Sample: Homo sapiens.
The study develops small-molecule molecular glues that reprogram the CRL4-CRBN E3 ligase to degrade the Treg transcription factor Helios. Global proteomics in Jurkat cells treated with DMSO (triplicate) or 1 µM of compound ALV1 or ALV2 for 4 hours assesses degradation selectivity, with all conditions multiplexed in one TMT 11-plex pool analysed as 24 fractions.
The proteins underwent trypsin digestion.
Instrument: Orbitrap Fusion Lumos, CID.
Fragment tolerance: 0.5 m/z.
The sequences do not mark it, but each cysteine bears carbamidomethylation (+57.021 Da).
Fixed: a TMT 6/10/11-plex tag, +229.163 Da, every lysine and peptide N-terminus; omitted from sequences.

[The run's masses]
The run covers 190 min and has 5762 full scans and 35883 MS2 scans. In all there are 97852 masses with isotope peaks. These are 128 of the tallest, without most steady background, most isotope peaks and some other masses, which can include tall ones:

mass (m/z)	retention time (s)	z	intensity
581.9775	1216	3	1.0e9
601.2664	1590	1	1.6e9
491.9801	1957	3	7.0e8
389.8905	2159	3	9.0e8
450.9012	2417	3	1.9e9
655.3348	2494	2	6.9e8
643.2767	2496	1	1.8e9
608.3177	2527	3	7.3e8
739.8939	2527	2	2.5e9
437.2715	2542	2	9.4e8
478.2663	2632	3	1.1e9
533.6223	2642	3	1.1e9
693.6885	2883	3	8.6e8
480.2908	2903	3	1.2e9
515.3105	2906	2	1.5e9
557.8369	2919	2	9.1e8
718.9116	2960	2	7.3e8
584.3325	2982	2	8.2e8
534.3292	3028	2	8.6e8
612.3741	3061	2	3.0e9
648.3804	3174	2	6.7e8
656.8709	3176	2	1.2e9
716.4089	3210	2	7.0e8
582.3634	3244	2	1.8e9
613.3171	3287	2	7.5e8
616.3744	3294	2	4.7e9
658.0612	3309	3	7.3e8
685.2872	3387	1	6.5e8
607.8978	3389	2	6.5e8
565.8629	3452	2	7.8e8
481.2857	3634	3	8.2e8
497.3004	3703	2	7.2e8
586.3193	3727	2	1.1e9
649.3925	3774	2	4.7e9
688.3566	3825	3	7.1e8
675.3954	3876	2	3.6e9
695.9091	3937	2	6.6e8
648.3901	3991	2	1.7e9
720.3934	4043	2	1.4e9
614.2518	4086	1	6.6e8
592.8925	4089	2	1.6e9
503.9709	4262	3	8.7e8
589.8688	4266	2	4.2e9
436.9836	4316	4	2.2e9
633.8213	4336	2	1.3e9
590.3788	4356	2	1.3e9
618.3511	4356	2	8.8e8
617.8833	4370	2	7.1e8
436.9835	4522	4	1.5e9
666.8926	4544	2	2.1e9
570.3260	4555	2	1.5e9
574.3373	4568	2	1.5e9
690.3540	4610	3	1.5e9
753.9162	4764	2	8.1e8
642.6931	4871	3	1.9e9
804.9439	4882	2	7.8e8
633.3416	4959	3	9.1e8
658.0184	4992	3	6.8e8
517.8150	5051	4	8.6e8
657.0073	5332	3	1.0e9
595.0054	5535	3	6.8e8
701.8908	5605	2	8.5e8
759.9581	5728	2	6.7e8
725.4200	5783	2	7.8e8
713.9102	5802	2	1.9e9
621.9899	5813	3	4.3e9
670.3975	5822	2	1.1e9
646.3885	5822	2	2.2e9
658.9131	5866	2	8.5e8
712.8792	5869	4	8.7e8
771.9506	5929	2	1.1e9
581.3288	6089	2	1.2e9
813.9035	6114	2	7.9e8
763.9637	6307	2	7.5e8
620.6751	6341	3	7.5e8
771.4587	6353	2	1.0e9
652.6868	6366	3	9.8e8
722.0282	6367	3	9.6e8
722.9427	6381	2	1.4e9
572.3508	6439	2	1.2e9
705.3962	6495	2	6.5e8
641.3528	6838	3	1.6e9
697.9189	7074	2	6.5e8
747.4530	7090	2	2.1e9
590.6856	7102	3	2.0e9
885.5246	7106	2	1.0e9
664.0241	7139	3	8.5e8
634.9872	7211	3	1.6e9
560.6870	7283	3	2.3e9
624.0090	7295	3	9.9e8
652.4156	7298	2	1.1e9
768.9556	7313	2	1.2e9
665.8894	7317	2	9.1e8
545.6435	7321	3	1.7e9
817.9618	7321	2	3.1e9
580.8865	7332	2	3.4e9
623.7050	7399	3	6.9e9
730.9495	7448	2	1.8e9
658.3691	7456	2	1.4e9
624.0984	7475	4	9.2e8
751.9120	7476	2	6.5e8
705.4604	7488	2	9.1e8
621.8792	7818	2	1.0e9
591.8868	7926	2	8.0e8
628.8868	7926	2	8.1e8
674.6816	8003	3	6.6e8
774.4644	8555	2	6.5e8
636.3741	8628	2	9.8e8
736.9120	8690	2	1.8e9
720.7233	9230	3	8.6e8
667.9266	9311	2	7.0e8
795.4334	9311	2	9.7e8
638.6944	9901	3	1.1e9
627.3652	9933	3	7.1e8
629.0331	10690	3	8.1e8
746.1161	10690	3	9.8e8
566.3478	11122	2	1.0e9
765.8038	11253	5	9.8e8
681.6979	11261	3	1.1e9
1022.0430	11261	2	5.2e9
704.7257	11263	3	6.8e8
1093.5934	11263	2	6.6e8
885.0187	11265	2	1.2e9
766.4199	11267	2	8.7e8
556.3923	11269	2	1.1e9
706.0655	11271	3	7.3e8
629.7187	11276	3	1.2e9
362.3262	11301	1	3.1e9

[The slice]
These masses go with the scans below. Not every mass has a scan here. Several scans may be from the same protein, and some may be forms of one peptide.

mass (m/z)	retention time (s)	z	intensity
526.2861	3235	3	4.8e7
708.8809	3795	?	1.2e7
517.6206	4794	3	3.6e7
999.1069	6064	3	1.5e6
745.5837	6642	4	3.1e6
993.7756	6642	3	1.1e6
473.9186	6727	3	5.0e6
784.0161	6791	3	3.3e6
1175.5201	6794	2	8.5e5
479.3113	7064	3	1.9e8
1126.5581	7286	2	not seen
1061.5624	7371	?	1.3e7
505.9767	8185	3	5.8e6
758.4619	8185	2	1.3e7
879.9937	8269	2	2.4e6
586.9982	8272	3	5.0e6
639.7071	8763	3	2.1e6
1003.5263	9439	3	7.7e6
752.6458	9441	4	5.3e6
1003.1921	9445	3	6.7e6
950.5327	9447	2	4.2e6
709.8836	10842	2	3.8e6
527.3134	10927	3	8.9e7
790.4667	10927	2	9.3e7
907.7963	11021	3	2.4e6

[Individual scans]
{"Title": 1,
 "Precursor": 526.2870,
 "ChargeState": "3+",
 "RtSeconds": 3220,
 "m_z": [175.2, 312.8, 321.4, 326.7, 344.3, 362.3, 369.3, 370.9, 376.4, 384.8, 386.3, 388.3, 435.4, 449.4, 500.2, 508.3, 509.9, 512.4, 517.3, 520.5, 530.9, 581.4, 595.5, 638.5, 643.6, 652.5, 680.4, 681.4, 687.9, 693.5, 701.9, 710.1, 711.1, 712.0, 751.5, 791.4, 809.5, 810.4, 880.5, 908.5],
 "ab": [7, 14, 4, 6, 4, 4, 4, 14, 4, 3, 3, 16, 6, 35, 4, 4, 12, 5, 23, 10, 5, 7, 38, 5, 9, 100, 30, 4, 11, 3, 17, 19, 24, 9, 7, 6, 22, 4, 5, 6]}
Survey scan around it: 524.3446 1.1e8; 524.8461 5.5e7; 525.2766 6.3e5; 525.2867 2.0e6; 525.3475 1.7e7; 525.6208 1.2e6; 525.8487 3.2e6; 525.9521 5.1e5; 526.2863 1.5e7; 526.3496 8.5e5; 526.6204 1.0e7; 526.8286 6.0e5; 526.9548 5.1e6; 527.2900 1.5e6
What it could be: {"RPWVEYENVR": "near certain"}
From: Structural maintenance of chromosomes protein 5 (SMC5, Q8IY18)
Annotated peaks: y1 = 175.2, y3 = 388.3, y4 = 517.3, y5 = 680.4, y6 = 809.5, y7 = 908.5, b1 = 386.3, b4^2 = 384.8, b5^2 = 449.4, b6^2 = 530.9, b7^2 = 595.5, b8^2 = 652.5, b9^2 = 701.9, y4-NH3 = 500.2, y6-H2O = 791.4, b4-NH3 = 751.5, b5-NH3 = 880.5, b8-H2O^2 = 643.6, prec-H2O^3 = 520.5, y5 M+1 = 681.4, y6 M+1 = 810.4

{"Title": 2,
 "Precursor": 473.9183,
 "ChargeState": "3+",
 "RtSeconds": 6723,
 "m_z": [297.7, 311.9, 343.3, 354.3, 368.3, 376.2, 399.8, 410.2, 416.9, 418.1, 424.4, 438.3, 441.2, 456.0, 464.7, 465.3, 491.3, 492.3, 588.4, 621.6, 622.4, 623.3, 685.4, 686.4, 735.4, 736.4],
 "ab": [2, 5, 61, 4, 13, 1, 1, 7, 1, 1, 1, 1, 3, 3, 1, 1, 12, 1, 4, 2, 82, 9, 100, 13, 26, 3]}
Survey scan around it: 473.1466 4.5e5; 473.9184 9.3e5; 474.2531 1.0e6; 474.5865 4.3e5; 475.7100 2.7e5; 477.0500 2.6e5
What it could be: {"FNMIPFEHR": "near certain"}
From: Rho GTPase-activating protein 10 (ARHGAP10, A1A4S6)
Annotated peaks: y3 = 441.2, y4 = 588.4, y5 = 685.4, y5^2 = 343.3, b2 = 491.3, b3 = 622.4, b4 = 735.4, b4^2 = 368.3, b2 M+1 = 492.3, y5 M+1 = 686.4, b4 M+1 = 736.4

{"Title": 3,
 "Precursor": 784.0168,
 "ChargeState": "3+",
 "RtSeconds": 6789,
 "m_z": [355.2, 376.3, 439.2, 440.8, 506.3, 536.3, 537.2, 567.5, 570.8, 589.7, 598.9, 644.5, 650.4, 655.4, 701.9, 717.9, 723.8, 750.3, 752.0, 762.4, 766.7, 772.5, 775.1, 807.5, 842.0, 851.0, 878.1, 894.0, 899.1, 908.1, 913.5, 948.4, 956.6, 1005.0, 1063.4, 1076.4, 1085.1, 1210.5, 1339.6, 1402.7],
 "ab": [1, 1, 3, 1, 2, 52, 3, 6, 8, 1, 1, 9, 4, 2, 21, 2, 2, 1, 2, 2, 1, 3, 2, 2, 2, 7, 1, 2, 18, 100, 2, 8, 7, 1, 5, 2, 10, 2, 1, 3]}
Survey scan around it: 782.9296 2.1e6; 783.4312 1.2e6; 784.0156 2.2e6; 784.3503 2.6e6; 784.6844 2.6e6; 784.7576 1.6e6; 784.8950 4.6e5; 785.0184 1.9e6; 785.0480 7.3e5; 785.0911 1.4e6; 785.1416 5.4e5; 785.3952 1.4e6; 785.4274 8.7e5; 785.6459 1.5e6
What it could be: {"HSIPSEMEFDPNSNPPCY": "near certain"}
From: DNA-directed RNA polymerase II subunit RPB7 (POLR2G, P62487)
Annotated peaks: y3 = 439.2, y4 = 536.3, y5 = 650.4, y8 = 948.4, y9 = 1063.4, y10 = 1210.5, y11 = 1339.6, b3 = 567.5, b8^2 = 570.8, b9^2 = 644.5, b10 = 1402.7, b10^2 = 701.9, b12^2 = 807.5, b13^2 = 851.0, b14^2 = 908.1, b15^2 = 956.6, b17^2 = 1085.1, b14-H2O^2 = 899.1, y4 M+1 = 537.2

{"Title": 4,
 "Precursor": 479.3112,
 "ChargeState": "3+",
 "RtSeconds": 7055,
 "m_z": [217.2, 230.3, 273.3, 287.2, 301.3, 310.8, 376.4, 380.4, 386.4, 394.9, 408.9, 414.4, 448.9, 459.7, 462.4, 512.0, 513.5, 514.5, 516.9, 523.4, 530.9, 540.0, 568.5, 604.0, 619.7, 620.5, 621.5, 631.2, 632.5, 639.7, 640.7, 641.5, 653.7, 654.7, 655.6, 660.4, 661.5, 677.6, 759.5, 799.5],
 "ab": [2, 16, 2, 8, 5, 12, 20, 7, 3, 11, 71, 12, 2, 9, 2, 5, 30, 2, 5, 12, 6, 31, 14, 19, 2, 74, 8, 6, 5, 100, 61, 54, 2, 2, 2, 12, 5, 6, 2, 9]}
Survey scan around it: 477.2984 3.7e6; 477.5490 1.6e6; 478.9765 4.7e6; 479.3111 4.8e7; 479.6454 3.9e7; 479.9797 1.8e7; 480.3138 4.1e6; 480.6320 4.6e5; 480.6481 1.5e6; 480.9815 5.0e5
What it could be: {"AIVFRPFK": "near certain"}
From: DNA-directed RNA polymerase II subunit RPB7 (POLR2G, P62487)
Annotated peaks: y1 = 376.4, y2 = 523.4, y3 = 620.5, y3^2 = 310.8, y5^2 = 462.4, y6^2 = 512.0, y7^2 = 568.5, b1 = 301.3, b2 = 414.4, b3 = 513.5, b4 = 660.4, b5^2 = 408.9, b7^2 = 530.9, y4-NH3 = 759.5, b5-NH3 = 799.5, a1 = 273.3, a2 = 386.4, b3 M+1 = 514.5, y3 M+1 = 621.5, b4 M+1 = 661.5

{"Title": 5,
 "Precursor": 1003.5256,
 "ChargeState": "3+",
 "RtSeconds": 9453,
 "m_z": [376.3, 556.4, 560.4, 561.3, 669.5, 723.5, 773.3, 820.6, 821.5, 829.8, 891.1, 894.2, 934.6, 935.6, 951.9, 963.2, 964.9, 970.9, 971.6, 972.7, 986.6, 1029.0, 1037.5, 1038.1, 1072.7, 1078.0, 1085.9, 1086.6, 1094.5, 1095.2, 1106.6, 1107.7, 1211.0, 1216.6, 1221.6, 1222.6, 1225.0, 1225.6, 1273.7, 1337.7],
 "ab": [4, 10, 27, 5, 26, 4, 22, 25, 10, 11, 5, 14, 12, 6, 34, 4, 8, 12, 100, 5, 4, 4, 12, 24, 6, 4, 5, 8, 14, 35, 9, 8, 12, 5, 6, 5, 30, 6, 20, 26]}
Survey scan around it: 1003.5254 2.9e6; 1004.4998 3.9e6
What it could be: {"RPVAVYNLCLELEDGDNPYPSK via the M+1 peak": "likely", "RPVAVYN[Deamidated]LCLELEDGDNPYPSK": "long shot"}
The extra dalton could be deamidation or an isotope peak.
From: Rho GTPase-activating protein 10 (ARHGAP10, A1A4S6)
Annotated peaks (top candidate): y1 = 376.3, y3 = 560.4, y4 = 723.5, y5 = 820.6, y6 = 934.6, y8 = 1106.6, y9 = 1221.6, b11^2 = 773.3, b12^2 = 829.8, b13^2 = 894.2, b14^2 = 951.9, b16^2 = 1037.5, b17^2 = 1094.5, b19^2 = 1225.0, b15-H2O^2 = 970.9, y3 M+1 = 561.3, y5 M+1 = 821.5, y6 M+1 = 935.6, y8 M+1 = 1107.7, y9 M+1 = 1222.6

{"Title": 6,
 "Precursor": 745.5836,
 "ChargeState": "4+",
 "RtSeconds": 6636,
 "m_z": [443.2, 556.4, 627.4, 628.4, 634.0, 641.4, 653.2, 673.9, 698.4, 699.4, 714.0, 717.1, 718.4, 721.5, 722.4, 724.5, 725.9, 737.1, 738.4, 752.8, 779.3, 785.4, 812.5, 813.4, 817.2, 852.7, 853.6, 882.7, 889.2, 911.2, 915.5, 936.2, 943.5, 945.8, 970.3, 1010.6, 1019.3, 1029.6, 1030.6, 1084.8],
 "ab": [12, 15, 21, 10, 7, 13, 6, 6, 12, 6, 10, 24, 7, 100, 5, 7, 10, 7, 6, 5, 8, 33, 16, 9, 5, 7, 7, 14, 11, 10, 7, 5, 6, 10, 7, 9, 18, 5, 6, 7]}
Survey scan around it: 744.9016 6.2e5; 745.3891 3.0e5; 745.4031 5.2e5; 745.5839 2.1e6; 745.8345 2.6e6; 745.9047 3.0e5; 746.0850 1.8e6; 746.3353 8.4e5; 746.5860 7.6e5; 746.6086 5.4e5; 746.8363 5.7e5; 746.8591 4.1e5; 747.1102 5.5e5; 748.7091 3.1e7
What it could be: {"GGS[Phospho]LDINDGHCGTGLGSEMNAALMHR": "very likely"}
From: GRB2-related adapter protein 2 (GRAP2, O75791)
Annotated peaks: y3 = 443.2, y4 = 556.4, y5 = 627.4, y6 = 698.4, y7 = 812.5, y8 = 943.5, b11^2 = 718.4, b15^2 = 882.7, b16^2 = 911.2, b18^2 = 1019.3, b5-H3PO4 = 641.4, prec-H3PO4^4 = 721.5, y5 M+1 = 628.4, y6 M+1 = 699.4, y7 M+1 = 813.4

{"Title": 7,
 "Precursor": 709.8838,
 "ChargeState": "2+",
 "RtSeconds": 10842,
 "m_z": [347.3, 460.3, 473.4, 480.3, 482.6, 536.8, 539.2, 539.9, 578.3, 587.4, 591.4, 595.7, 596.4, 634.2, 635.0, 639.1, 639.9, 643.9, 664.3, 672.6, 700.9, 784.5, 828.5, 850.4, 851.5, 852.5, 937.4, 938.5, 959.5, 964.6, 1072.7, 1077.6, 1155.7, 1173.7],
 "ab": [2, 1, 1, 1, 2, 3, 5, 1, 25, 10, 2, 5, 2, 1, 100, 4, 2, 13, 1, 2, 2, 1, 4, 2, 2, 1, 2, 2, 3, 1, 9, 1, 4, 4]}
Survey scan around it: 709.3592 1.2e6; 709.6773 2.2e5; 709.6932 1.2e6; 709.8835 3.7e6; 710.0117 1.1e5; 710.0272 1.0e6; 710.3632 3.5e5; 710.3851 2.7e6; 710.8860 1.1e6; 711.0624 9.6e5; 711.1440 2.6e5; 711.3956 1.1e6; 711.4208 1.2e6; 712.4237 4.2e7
What it could be: {"VCEPIMLTIN": "very likely"}
From: Structural maintenance of chromosomes protein 5 (SMC5, Q8IY18)
Annotated peaks: y3 = 347.3, y5 = 591.4, b5 = 828.5, b6 = 959.5, b7 = 1072.7, b8 = 1173.7, b8-H2O = 1155.7

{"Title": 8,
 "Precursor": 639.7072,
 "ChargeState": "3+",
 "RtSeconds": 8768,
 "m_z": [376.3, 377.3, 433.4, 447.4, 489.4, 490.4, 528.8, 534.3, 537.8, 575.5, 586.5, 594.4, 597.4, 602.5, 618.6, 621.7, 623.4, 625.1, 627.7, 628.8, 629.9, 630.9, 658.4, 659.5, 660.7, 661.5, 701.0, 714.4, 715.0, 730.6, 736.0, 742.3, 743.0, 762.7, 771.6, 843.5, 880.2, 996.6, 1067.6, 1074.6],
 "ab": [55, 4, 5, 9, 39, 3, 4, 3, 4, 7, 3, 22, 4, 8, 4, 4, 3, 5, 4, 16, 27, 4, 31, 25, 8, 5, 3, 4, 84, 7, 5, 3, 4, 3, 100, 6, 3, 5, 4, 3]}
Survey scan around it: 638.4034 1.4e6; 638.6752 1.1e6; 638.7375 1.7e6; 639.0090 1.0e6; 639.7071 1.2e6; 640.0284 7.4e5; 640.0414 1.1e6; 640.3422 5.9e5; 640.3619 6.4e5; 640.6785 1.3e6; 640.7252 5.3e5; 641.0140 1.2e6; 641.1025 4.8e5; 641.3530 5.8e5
What it could be: {"DLQQESSGIAGILK": "near certain"}
From: Prolyl endopeptidase (PREP, P48147)
Annotated peaks: y1 = 376.3, y2 = 489.4, y3 = 602.5, y4 = 659.5, b3 = 586.5, b4 = 714.4, b5 = 843.5, b8 = 1074.6, b9^2 = 594.4, b10^2 = 629.9, b11^2 = 658.4, b12^2 = 715.0, b13^2 = 771.6, y1 M+1 = 377.3, y2 M+1 = 490.4, y4 M+1 = 660.7

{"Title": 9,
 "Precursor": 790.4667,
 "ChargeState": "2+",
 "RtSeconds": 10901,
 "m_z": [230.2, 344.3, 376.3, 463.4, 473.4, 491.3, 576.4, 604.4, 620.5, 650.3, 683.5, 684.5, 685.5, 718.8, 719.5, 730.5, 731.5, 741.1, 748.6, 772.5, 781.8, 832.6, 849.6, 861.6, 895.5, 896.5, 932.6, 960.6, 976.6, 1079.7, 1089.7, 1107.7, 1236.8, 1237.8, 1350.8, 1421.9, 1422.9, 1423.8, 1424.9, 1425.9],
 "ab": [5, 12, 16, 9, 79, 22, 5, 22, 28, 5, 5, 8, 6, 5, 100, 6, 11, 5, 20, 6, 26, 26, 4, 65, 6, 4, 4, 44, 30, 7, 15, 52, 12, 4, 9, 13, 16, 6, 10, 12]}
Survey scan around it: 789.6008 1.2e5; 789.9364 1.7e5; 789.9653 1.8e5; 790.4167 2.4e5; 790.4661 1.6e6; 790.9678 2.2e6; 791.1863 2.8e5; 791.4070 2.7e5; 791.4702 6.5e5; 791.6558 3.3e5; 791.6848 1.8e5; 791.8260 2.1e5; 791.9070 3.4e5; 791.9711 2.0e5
What it could be: {"NFIDIQFPK": "near certain"}
From: GRB2-related adapter protein 2 (GRAP2, O75791)
Annotated peaks: y1 = 376.3, y2 = 473.4, y3 = 620.5, y4 = 748.6, y5 = 861.6, y6 = 976.6, y7 = 1089.7, y8 = 1236.8, b1 = 344.3, b2 = 491.3, b3 = 604.4, b4 = 719.5, b5 = 832.6, b6 = 960.6, b7 = 1107.7, y4-H2O = 730.5, y4-NH3 = 731.5, a2 = 463.4, a3 = 576.4, a6 = 932.6, a7 = 1079.7, prec-H2O^2 = 781.8, y8 M+1 = 1237.8

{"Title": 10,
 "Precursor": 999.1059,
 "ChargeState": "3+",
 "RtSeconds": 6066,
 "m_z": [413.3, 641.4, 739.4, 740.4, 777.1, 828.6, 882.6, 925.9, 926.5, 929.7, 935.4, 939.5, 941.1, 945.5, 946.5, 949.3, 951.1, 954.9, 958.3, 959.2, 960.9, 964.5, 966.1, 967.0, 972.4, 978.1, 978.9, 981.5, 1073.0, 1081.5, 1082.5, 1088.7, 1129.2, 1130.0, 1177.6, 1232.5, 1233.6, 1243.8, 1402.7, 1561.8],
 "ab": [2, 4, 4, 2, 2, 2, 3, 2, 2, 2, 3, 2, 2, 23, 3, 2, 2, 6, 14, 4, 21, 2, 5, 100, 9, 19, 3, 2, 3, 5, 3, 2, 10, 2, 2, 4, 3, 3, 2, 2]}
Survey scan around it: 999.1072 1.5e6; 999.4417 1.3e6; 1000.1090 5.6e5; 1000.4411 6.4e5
What it could be: {"GGS[Phospho]LDINDGHCGTGLGSEMNAALM[Oxidation]HR": "likely", "GGS[Phospho]LDINDGHCGTGLGSEM[Oxidation]NAALMHR": "long shot"}
These differ only in where the modification sits.
From: GRB2-related adapter protein 2 (GRAP2, O75791)
Annotated peaks (top candidate): y11 = 1232.5, y13 = 1402.7, y17^2 = 929.7, y18^2 = 958.3, y20^2 = 1073.0, y21^2 = 1129.2, b5 = 739.4, b8 = 1081.5, b15^2 = 882.6, b3-H3PO4 = 413.3, b5-H3PO4 = 641.4, b17-H2O^2 = 945.5, b5 M+1 = 740.4, b8 M+1 = 1082.5, y11 M+1 = 1233.6

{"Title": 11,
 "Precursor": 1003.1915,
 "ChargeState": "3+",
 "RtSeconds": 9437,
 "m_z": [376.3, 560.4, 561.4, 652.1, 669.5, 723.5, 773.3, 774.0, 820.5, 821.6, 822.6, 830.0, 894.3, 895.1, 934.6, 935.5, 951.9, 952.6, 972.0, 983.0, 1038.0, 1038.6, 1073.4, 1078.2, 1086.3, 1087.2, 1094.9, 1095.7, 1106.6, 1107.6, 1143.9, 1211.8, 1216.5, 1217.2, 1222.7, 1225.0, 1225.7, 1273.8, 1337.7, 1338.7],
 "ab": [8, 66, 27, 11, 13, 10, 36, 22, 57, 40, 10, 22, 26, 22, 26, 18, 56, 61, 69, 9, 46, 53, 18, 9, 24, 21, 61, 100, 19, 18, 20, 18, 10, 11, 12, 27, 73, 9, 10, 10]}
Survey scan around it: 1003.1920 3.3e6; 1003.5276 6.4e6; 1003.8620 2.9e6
What it could be: {"RPVAVYNLCLELEDGDNPYPSK": "very likely"}
From: Rho GTPase-activating protein 10 (ARHGAP10, A1A4S6)
Annotated peaks: y1 = 376.3, y3 = 560.4, y4 = 723.5, y5 = 820.5, y6 = 934.6, y8 = 1106.6, b9^2 = 652.1, b11^2 = 773.3, b13^2 = 894.3, b14^2 = 951.9, b16^2 = 1038.0, b17^2 = 1094.9, b19^2 = 1225.0, y3 M+1 = 561.4, y6 M+1 = 935.5

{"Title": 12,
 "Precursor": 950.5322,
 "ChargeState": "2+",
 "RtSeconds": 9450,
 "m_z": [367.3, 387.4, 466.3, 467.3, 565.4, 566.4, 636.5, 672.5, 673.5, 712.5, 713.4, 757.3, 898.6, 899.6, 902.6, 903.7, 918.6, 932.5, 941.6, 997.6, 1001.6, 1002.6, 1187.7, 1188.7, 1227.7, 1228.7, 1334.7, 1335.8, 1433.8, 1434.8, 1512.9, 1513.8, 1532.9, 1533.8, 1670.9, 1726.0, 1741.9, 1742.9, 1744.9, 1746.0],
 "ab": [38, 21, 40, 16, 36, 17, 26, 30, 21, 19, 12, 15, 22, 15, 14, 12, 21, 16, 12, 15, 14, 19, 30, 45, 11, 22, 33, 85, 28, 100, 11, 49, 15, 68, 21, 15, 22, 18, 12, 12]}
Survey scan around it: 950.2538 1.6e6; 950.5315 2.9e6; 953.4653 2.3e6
What it could be: {"HVVFGEVTEGLDVLR via the M+1 peak": "near certain"}
From: Peptidyl-prolyl cis-trans isomerase E (PPIE, Q9UNP9)
Annotated peaks: y3 = 387.4, y6 = 672.5, y8 = 902.6, y9 = 1001.6, y11 = 1187.7, y12 = 1334.7, y13 = 1433.8, y14 = 1532.9, b1 = 367.3, b2 = 466.3, b3 = 565.4, b4 = 712.5, b6 = 898.6, b7 = 997.6, b9 = 1227.7, b12 = 1512.9, b2 M+1 = 467.3, b3 M+1 = 566.4, b6 M+1 = 899.6

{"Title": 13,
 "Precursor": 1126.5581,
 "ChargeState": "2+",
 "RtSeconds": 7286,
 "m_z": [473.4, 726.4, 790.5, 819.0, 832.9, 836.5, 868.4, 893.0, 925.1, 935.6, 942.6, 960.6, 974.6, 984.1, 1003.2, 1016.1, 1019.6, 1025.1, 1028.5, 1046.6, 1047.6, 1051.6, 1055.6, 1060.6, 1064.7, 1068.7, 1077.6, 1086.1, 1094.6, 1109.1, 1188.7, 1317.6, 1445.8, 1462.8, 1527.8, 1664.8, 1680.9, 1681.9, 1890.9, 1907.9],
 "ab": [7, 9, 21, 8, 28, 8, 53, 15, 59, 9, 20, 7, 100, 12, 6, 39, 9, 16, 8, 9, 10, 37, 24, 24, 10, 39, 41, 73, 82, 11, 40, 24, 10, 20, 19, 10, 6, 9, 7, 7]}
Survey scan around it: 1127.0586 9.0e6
What it could be: {"DGQM[Oxidation]LPGEDEPLHALVTAN": "near certain"}
From: Splicing factor 1 (SF1, Q15637)
Annotated peaks: y9 = 935.6, y10 = 1064.7, y14 = 1462.8, y18 = 1907.9, b5 = 790.5, b9 = 1188.7, b10 = 1317.6, b12 = 1527.8, b13 = 1664.8, b13^2 = 832.9, b14^2 = 868.4, b15^2 = 925.1, b16^2 = 974.6, b17^2 = 1025.1, b18^2 = 1060.6, y10-H2O = 1046.6, y10-NH3 = 1047.6, y14-NH3 = 1445.8, y18-NH3 = 1890.9, b8-H2O = 1055.6, b17-H2O^2 = 1016.1

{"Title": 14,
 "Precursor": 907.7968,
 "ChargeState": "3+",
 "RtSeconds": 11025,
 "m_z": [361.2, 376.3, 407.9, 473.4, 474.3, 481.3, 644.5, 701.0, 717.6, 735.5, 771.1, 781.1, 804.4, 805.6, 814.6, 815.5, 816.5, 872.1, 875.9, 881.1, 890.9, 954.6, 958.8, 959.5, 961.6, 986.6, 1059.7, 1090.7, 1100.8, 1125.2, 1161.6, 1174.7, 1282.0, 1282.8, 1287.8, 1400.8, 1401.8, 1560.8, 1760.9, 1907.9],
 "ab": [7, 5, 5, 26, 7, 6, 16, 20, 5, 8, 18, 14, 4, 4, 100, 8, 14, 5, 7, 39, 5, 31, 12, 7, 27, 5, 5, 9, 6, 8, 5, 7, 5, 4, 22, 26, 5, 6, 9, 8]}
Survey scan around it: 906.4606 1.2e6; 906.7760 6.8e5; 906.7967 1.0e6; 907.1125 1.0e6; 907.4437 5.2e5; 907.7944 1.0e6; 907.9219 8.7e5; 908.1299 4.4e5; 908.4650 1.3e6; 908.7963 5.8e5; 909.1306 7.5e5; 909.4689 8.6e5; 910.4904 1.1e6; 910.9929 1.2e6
What it could be: {"VLGTDQSEDILCAEFPDEPK": "near certain"}
From: Prolyl endopeptidase (PREP, P48147)
Annotated peaks: y1 = 376.3, y2 = 473.4, y4 = 717.6, y5 = 814.6, y5^2 = 407.9, y6 = 961.6, y7 = 1090.7, y8 = 1161.6, b8 = 1059.7, b9 = 1174.7, b10 = 1287.8, b10^2 = 644.5, b11 = 1400.8, b11^2 = 701.0, b12 = 1560.8, b12^2 = 781.1, b13^2 = 816.5, b14 = 1760.9, b14^2 = 881.1, b15 = 1907.9, b15^2 = 954.6, b18^2 = 1125.2, b14-H2O^2 = 872.1, y2 M+1 = 474.3, y5 M+1 = 815.5, b11 M+1 = 1401.8

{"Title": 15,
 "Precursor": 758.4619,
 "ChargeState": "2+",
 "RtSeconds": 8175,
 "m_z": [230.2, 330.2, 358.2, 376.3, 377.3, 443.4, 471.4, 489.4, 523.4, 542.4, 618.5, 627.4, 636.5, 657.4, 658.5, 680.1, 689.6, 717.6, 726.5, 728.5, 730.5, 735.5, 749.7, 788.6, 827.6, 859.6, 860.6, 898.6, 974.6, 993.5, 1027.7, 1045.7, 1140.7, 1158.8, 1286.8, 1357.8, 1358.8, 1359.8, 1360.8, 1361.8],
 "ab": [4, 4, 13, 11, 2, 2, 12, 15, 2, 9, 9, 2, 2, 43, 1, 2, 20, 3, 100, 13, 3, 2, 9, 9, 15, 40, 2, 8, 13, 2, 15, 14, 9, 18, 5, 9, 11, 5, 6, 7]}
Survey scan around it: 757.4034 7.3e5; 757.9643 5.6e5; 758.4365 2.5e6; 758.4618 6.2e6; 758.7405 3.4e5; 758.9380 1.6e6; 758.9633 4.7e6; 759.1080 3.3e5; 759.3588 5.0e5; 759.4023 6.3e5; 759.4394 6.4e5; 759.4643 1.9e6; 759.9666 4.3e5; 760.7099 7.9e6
What it could be: {"QLADAVAELK": "near certain"}
From: Tax1-binding protein 1 (TAX1BP1, Q86VP1)
Annotated peaks: y1 = 376.3, y2 = 489.4, y3 = 618.5, y4 = 689.6, y5 = 788.6, y6 = 859.6, y7 = 974.6, y8 = 1045.7, y8^2 = 523.4, y9 = 1158.8, b1 = 358.2, b2 = 471.4, b3 = 542.4, b4 = 657.4, b5 = 728.5, b6 = 827.6, b7 = 898.6, b8 = 1027.7, b9 = 1140.7, a1 = 330.2, a2 = 443.4, prec-H2O^2 = 749.7, y1 M+1 = 377.3, b4 M+1 = 658.5, y6 M+1 = 860.6

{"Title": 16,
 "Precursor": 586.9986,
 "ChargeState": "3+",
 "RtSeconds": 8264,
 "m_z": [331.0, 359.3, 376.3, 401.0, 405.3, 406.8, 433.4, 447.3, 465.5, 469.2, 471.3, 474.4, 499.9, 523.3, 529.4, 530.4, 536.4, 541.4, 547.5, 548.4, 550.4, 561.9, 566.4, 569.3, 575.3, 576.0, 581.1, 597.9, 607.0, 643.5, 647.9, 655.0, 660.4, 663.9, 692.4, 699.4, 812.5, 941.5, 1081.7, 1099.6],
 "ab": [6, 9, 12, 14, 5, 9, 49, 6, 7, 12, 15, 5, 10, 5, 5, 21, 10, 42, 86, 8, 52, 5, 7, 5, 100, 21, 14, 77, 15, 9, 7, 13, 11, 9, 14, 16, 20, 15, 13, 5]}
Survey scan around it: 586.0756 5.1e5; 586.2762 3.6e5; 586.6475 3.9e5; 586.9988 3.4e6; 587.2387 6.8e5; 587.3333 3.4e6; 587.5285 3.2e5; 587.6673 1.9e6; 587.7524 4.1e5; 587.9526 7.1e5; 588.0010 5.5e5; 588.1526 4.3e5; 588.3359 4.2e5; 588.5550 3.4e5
What it could be: {"EPGWLEGTLNGK": "near certain"}
From: Rho GTPase-activating protein 10 (ARHGAP10, A1A4S6) (or a close relative)
Annotated peaks: y1 = 376.3, y2 = 433.4, y3 = 547.5, y4 = 660.4, y4^2 = 331.0, y7^2 = 474.4, b1 = 359.3, b4 = 699.4, b5 = 812.5, b5^2 = 406.8, b6 = 941.5, b6^2 = 471.3, b7^2 = 499.9, b8 = 1099.6, b8^2 = 550.4, b9^2 = 607.0, b10^2 = 663.9, y3-H2O = 529.4, y3-NH3 = 530.4, y6-H2O^2 = 401.0, y7-H2O^2 = 465.5, b8-H2O^2 = 541.4, b9-H2O^2 = 597.9, b10-H2O^2 = 655.0, y10-H2O^2 or y4-NH3 = 643.5, prec-H2O^3 = 581.1, y3 M+1 = 548.4

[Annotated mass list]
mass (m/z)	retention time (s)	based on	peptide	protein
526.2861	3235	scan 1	RPWVEYENVR	SMC5
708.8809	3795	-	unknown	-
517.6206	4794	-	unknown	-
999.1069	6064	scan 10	GGS[Phospho]LDINDGHCGTGLGSEMNAALM[Oxidation]HR (site uncertain)	GRAP2
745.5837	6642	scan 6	GGS[Phospho]LDINDGHCGTGLGSEMNAALMHR	GRAP2
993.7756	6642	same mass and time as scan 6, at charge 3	GGS[Phospho]LDINDGHCGTGLGSEMNAALMHR	GRAP2
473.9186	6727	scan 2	FNMIPFEHR	ARHGAP10
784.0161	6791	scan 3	HSIPSEMEFDPNSNPPCY	POLR2G
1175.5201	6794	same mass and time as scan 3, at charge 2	HSIPSEMEFDPNSNPPCY	POLR2G
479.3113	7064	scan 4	AIVFRPFK	POLR2G
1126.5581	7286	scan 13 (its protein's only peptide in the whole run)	DGQM[Oxidation]LPGEDEPLHALVTAN	SF1 (rests on one peptide)
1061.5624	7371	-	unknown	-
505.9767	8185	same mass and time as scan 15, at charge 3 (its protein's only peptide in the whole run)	QLADAVAELK	TAX1BP1 (rests on one peptide)
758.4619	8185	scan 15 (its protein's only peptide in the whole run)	QLADAVAELK	TAX1BP1 (rests on one peptide)
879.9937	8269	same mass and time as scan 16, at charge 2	EPGWLEGTLNGK	ARHGAP10 (or a close relative)
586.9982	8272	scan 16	EPGWLEGTLNGK	ARHGAP10 (or a close relative)
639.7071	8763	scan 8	DLQQESSGIAGILK	PREP
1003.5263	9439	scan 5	RPVAVYNLCLELEDGDNPYPSK via the M+1 peak (uncertain)	ARHGAP10
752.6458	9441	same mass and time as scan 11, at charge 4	RPVAVYNLCLELEDGDNPYPSK	ARHGAP10
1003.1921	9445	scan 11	RPVAVYNLCLELEDGDNPYPSK	ARHGAP10
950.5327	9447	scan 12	HVVFGEVTEGLDVLR via the M+1 peak	PPIE
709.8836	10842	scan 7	VCEPIMLTIN	SMC5
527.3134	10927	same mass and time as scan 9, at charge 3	NFIDIQFPK	GRAP2
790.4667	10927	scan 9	NFIDIQFPK	GRAP2
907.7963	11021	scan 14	VLGTDQSEDILCAEFPDEPK	PREP

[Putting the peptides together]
- Scans 1 and 7: 2 peptides of Structural maintenance of chromosomes protein 5 (SMC5, Q8IY18). These scans cover residues 270-279 and 481-490 of its 1101 residues.
- Scans 2, 5, 11 and 16: 3 peptides of Rho GTPase-activating protein 10 (ARHGAP10, A1A4S6). These scans cover residues 300-308, 609-630 and 763-774 of its 786 residues. 1 of the peptides could also come from a close relative.
- Scans 3 and 4: 2 peptides of DNA-directed RNA polymerase II subunit RPB7 (POLR2G, P62487). These scans cover residues 74-81 and 111-128 of its 172 residues.
- Scans 6, 9 and 10: 2 peptides of GRB2-related adapter protein 2 (GRAP2, O75791). These scans cover residues 49-57 and 234-259 of its 330 residues.
- Scans 8 and 14: 2 peptides of Prolyl endopeptidase (PREP, P48147). These scans cover residues 214-233 and 265-278 of its 710 residues.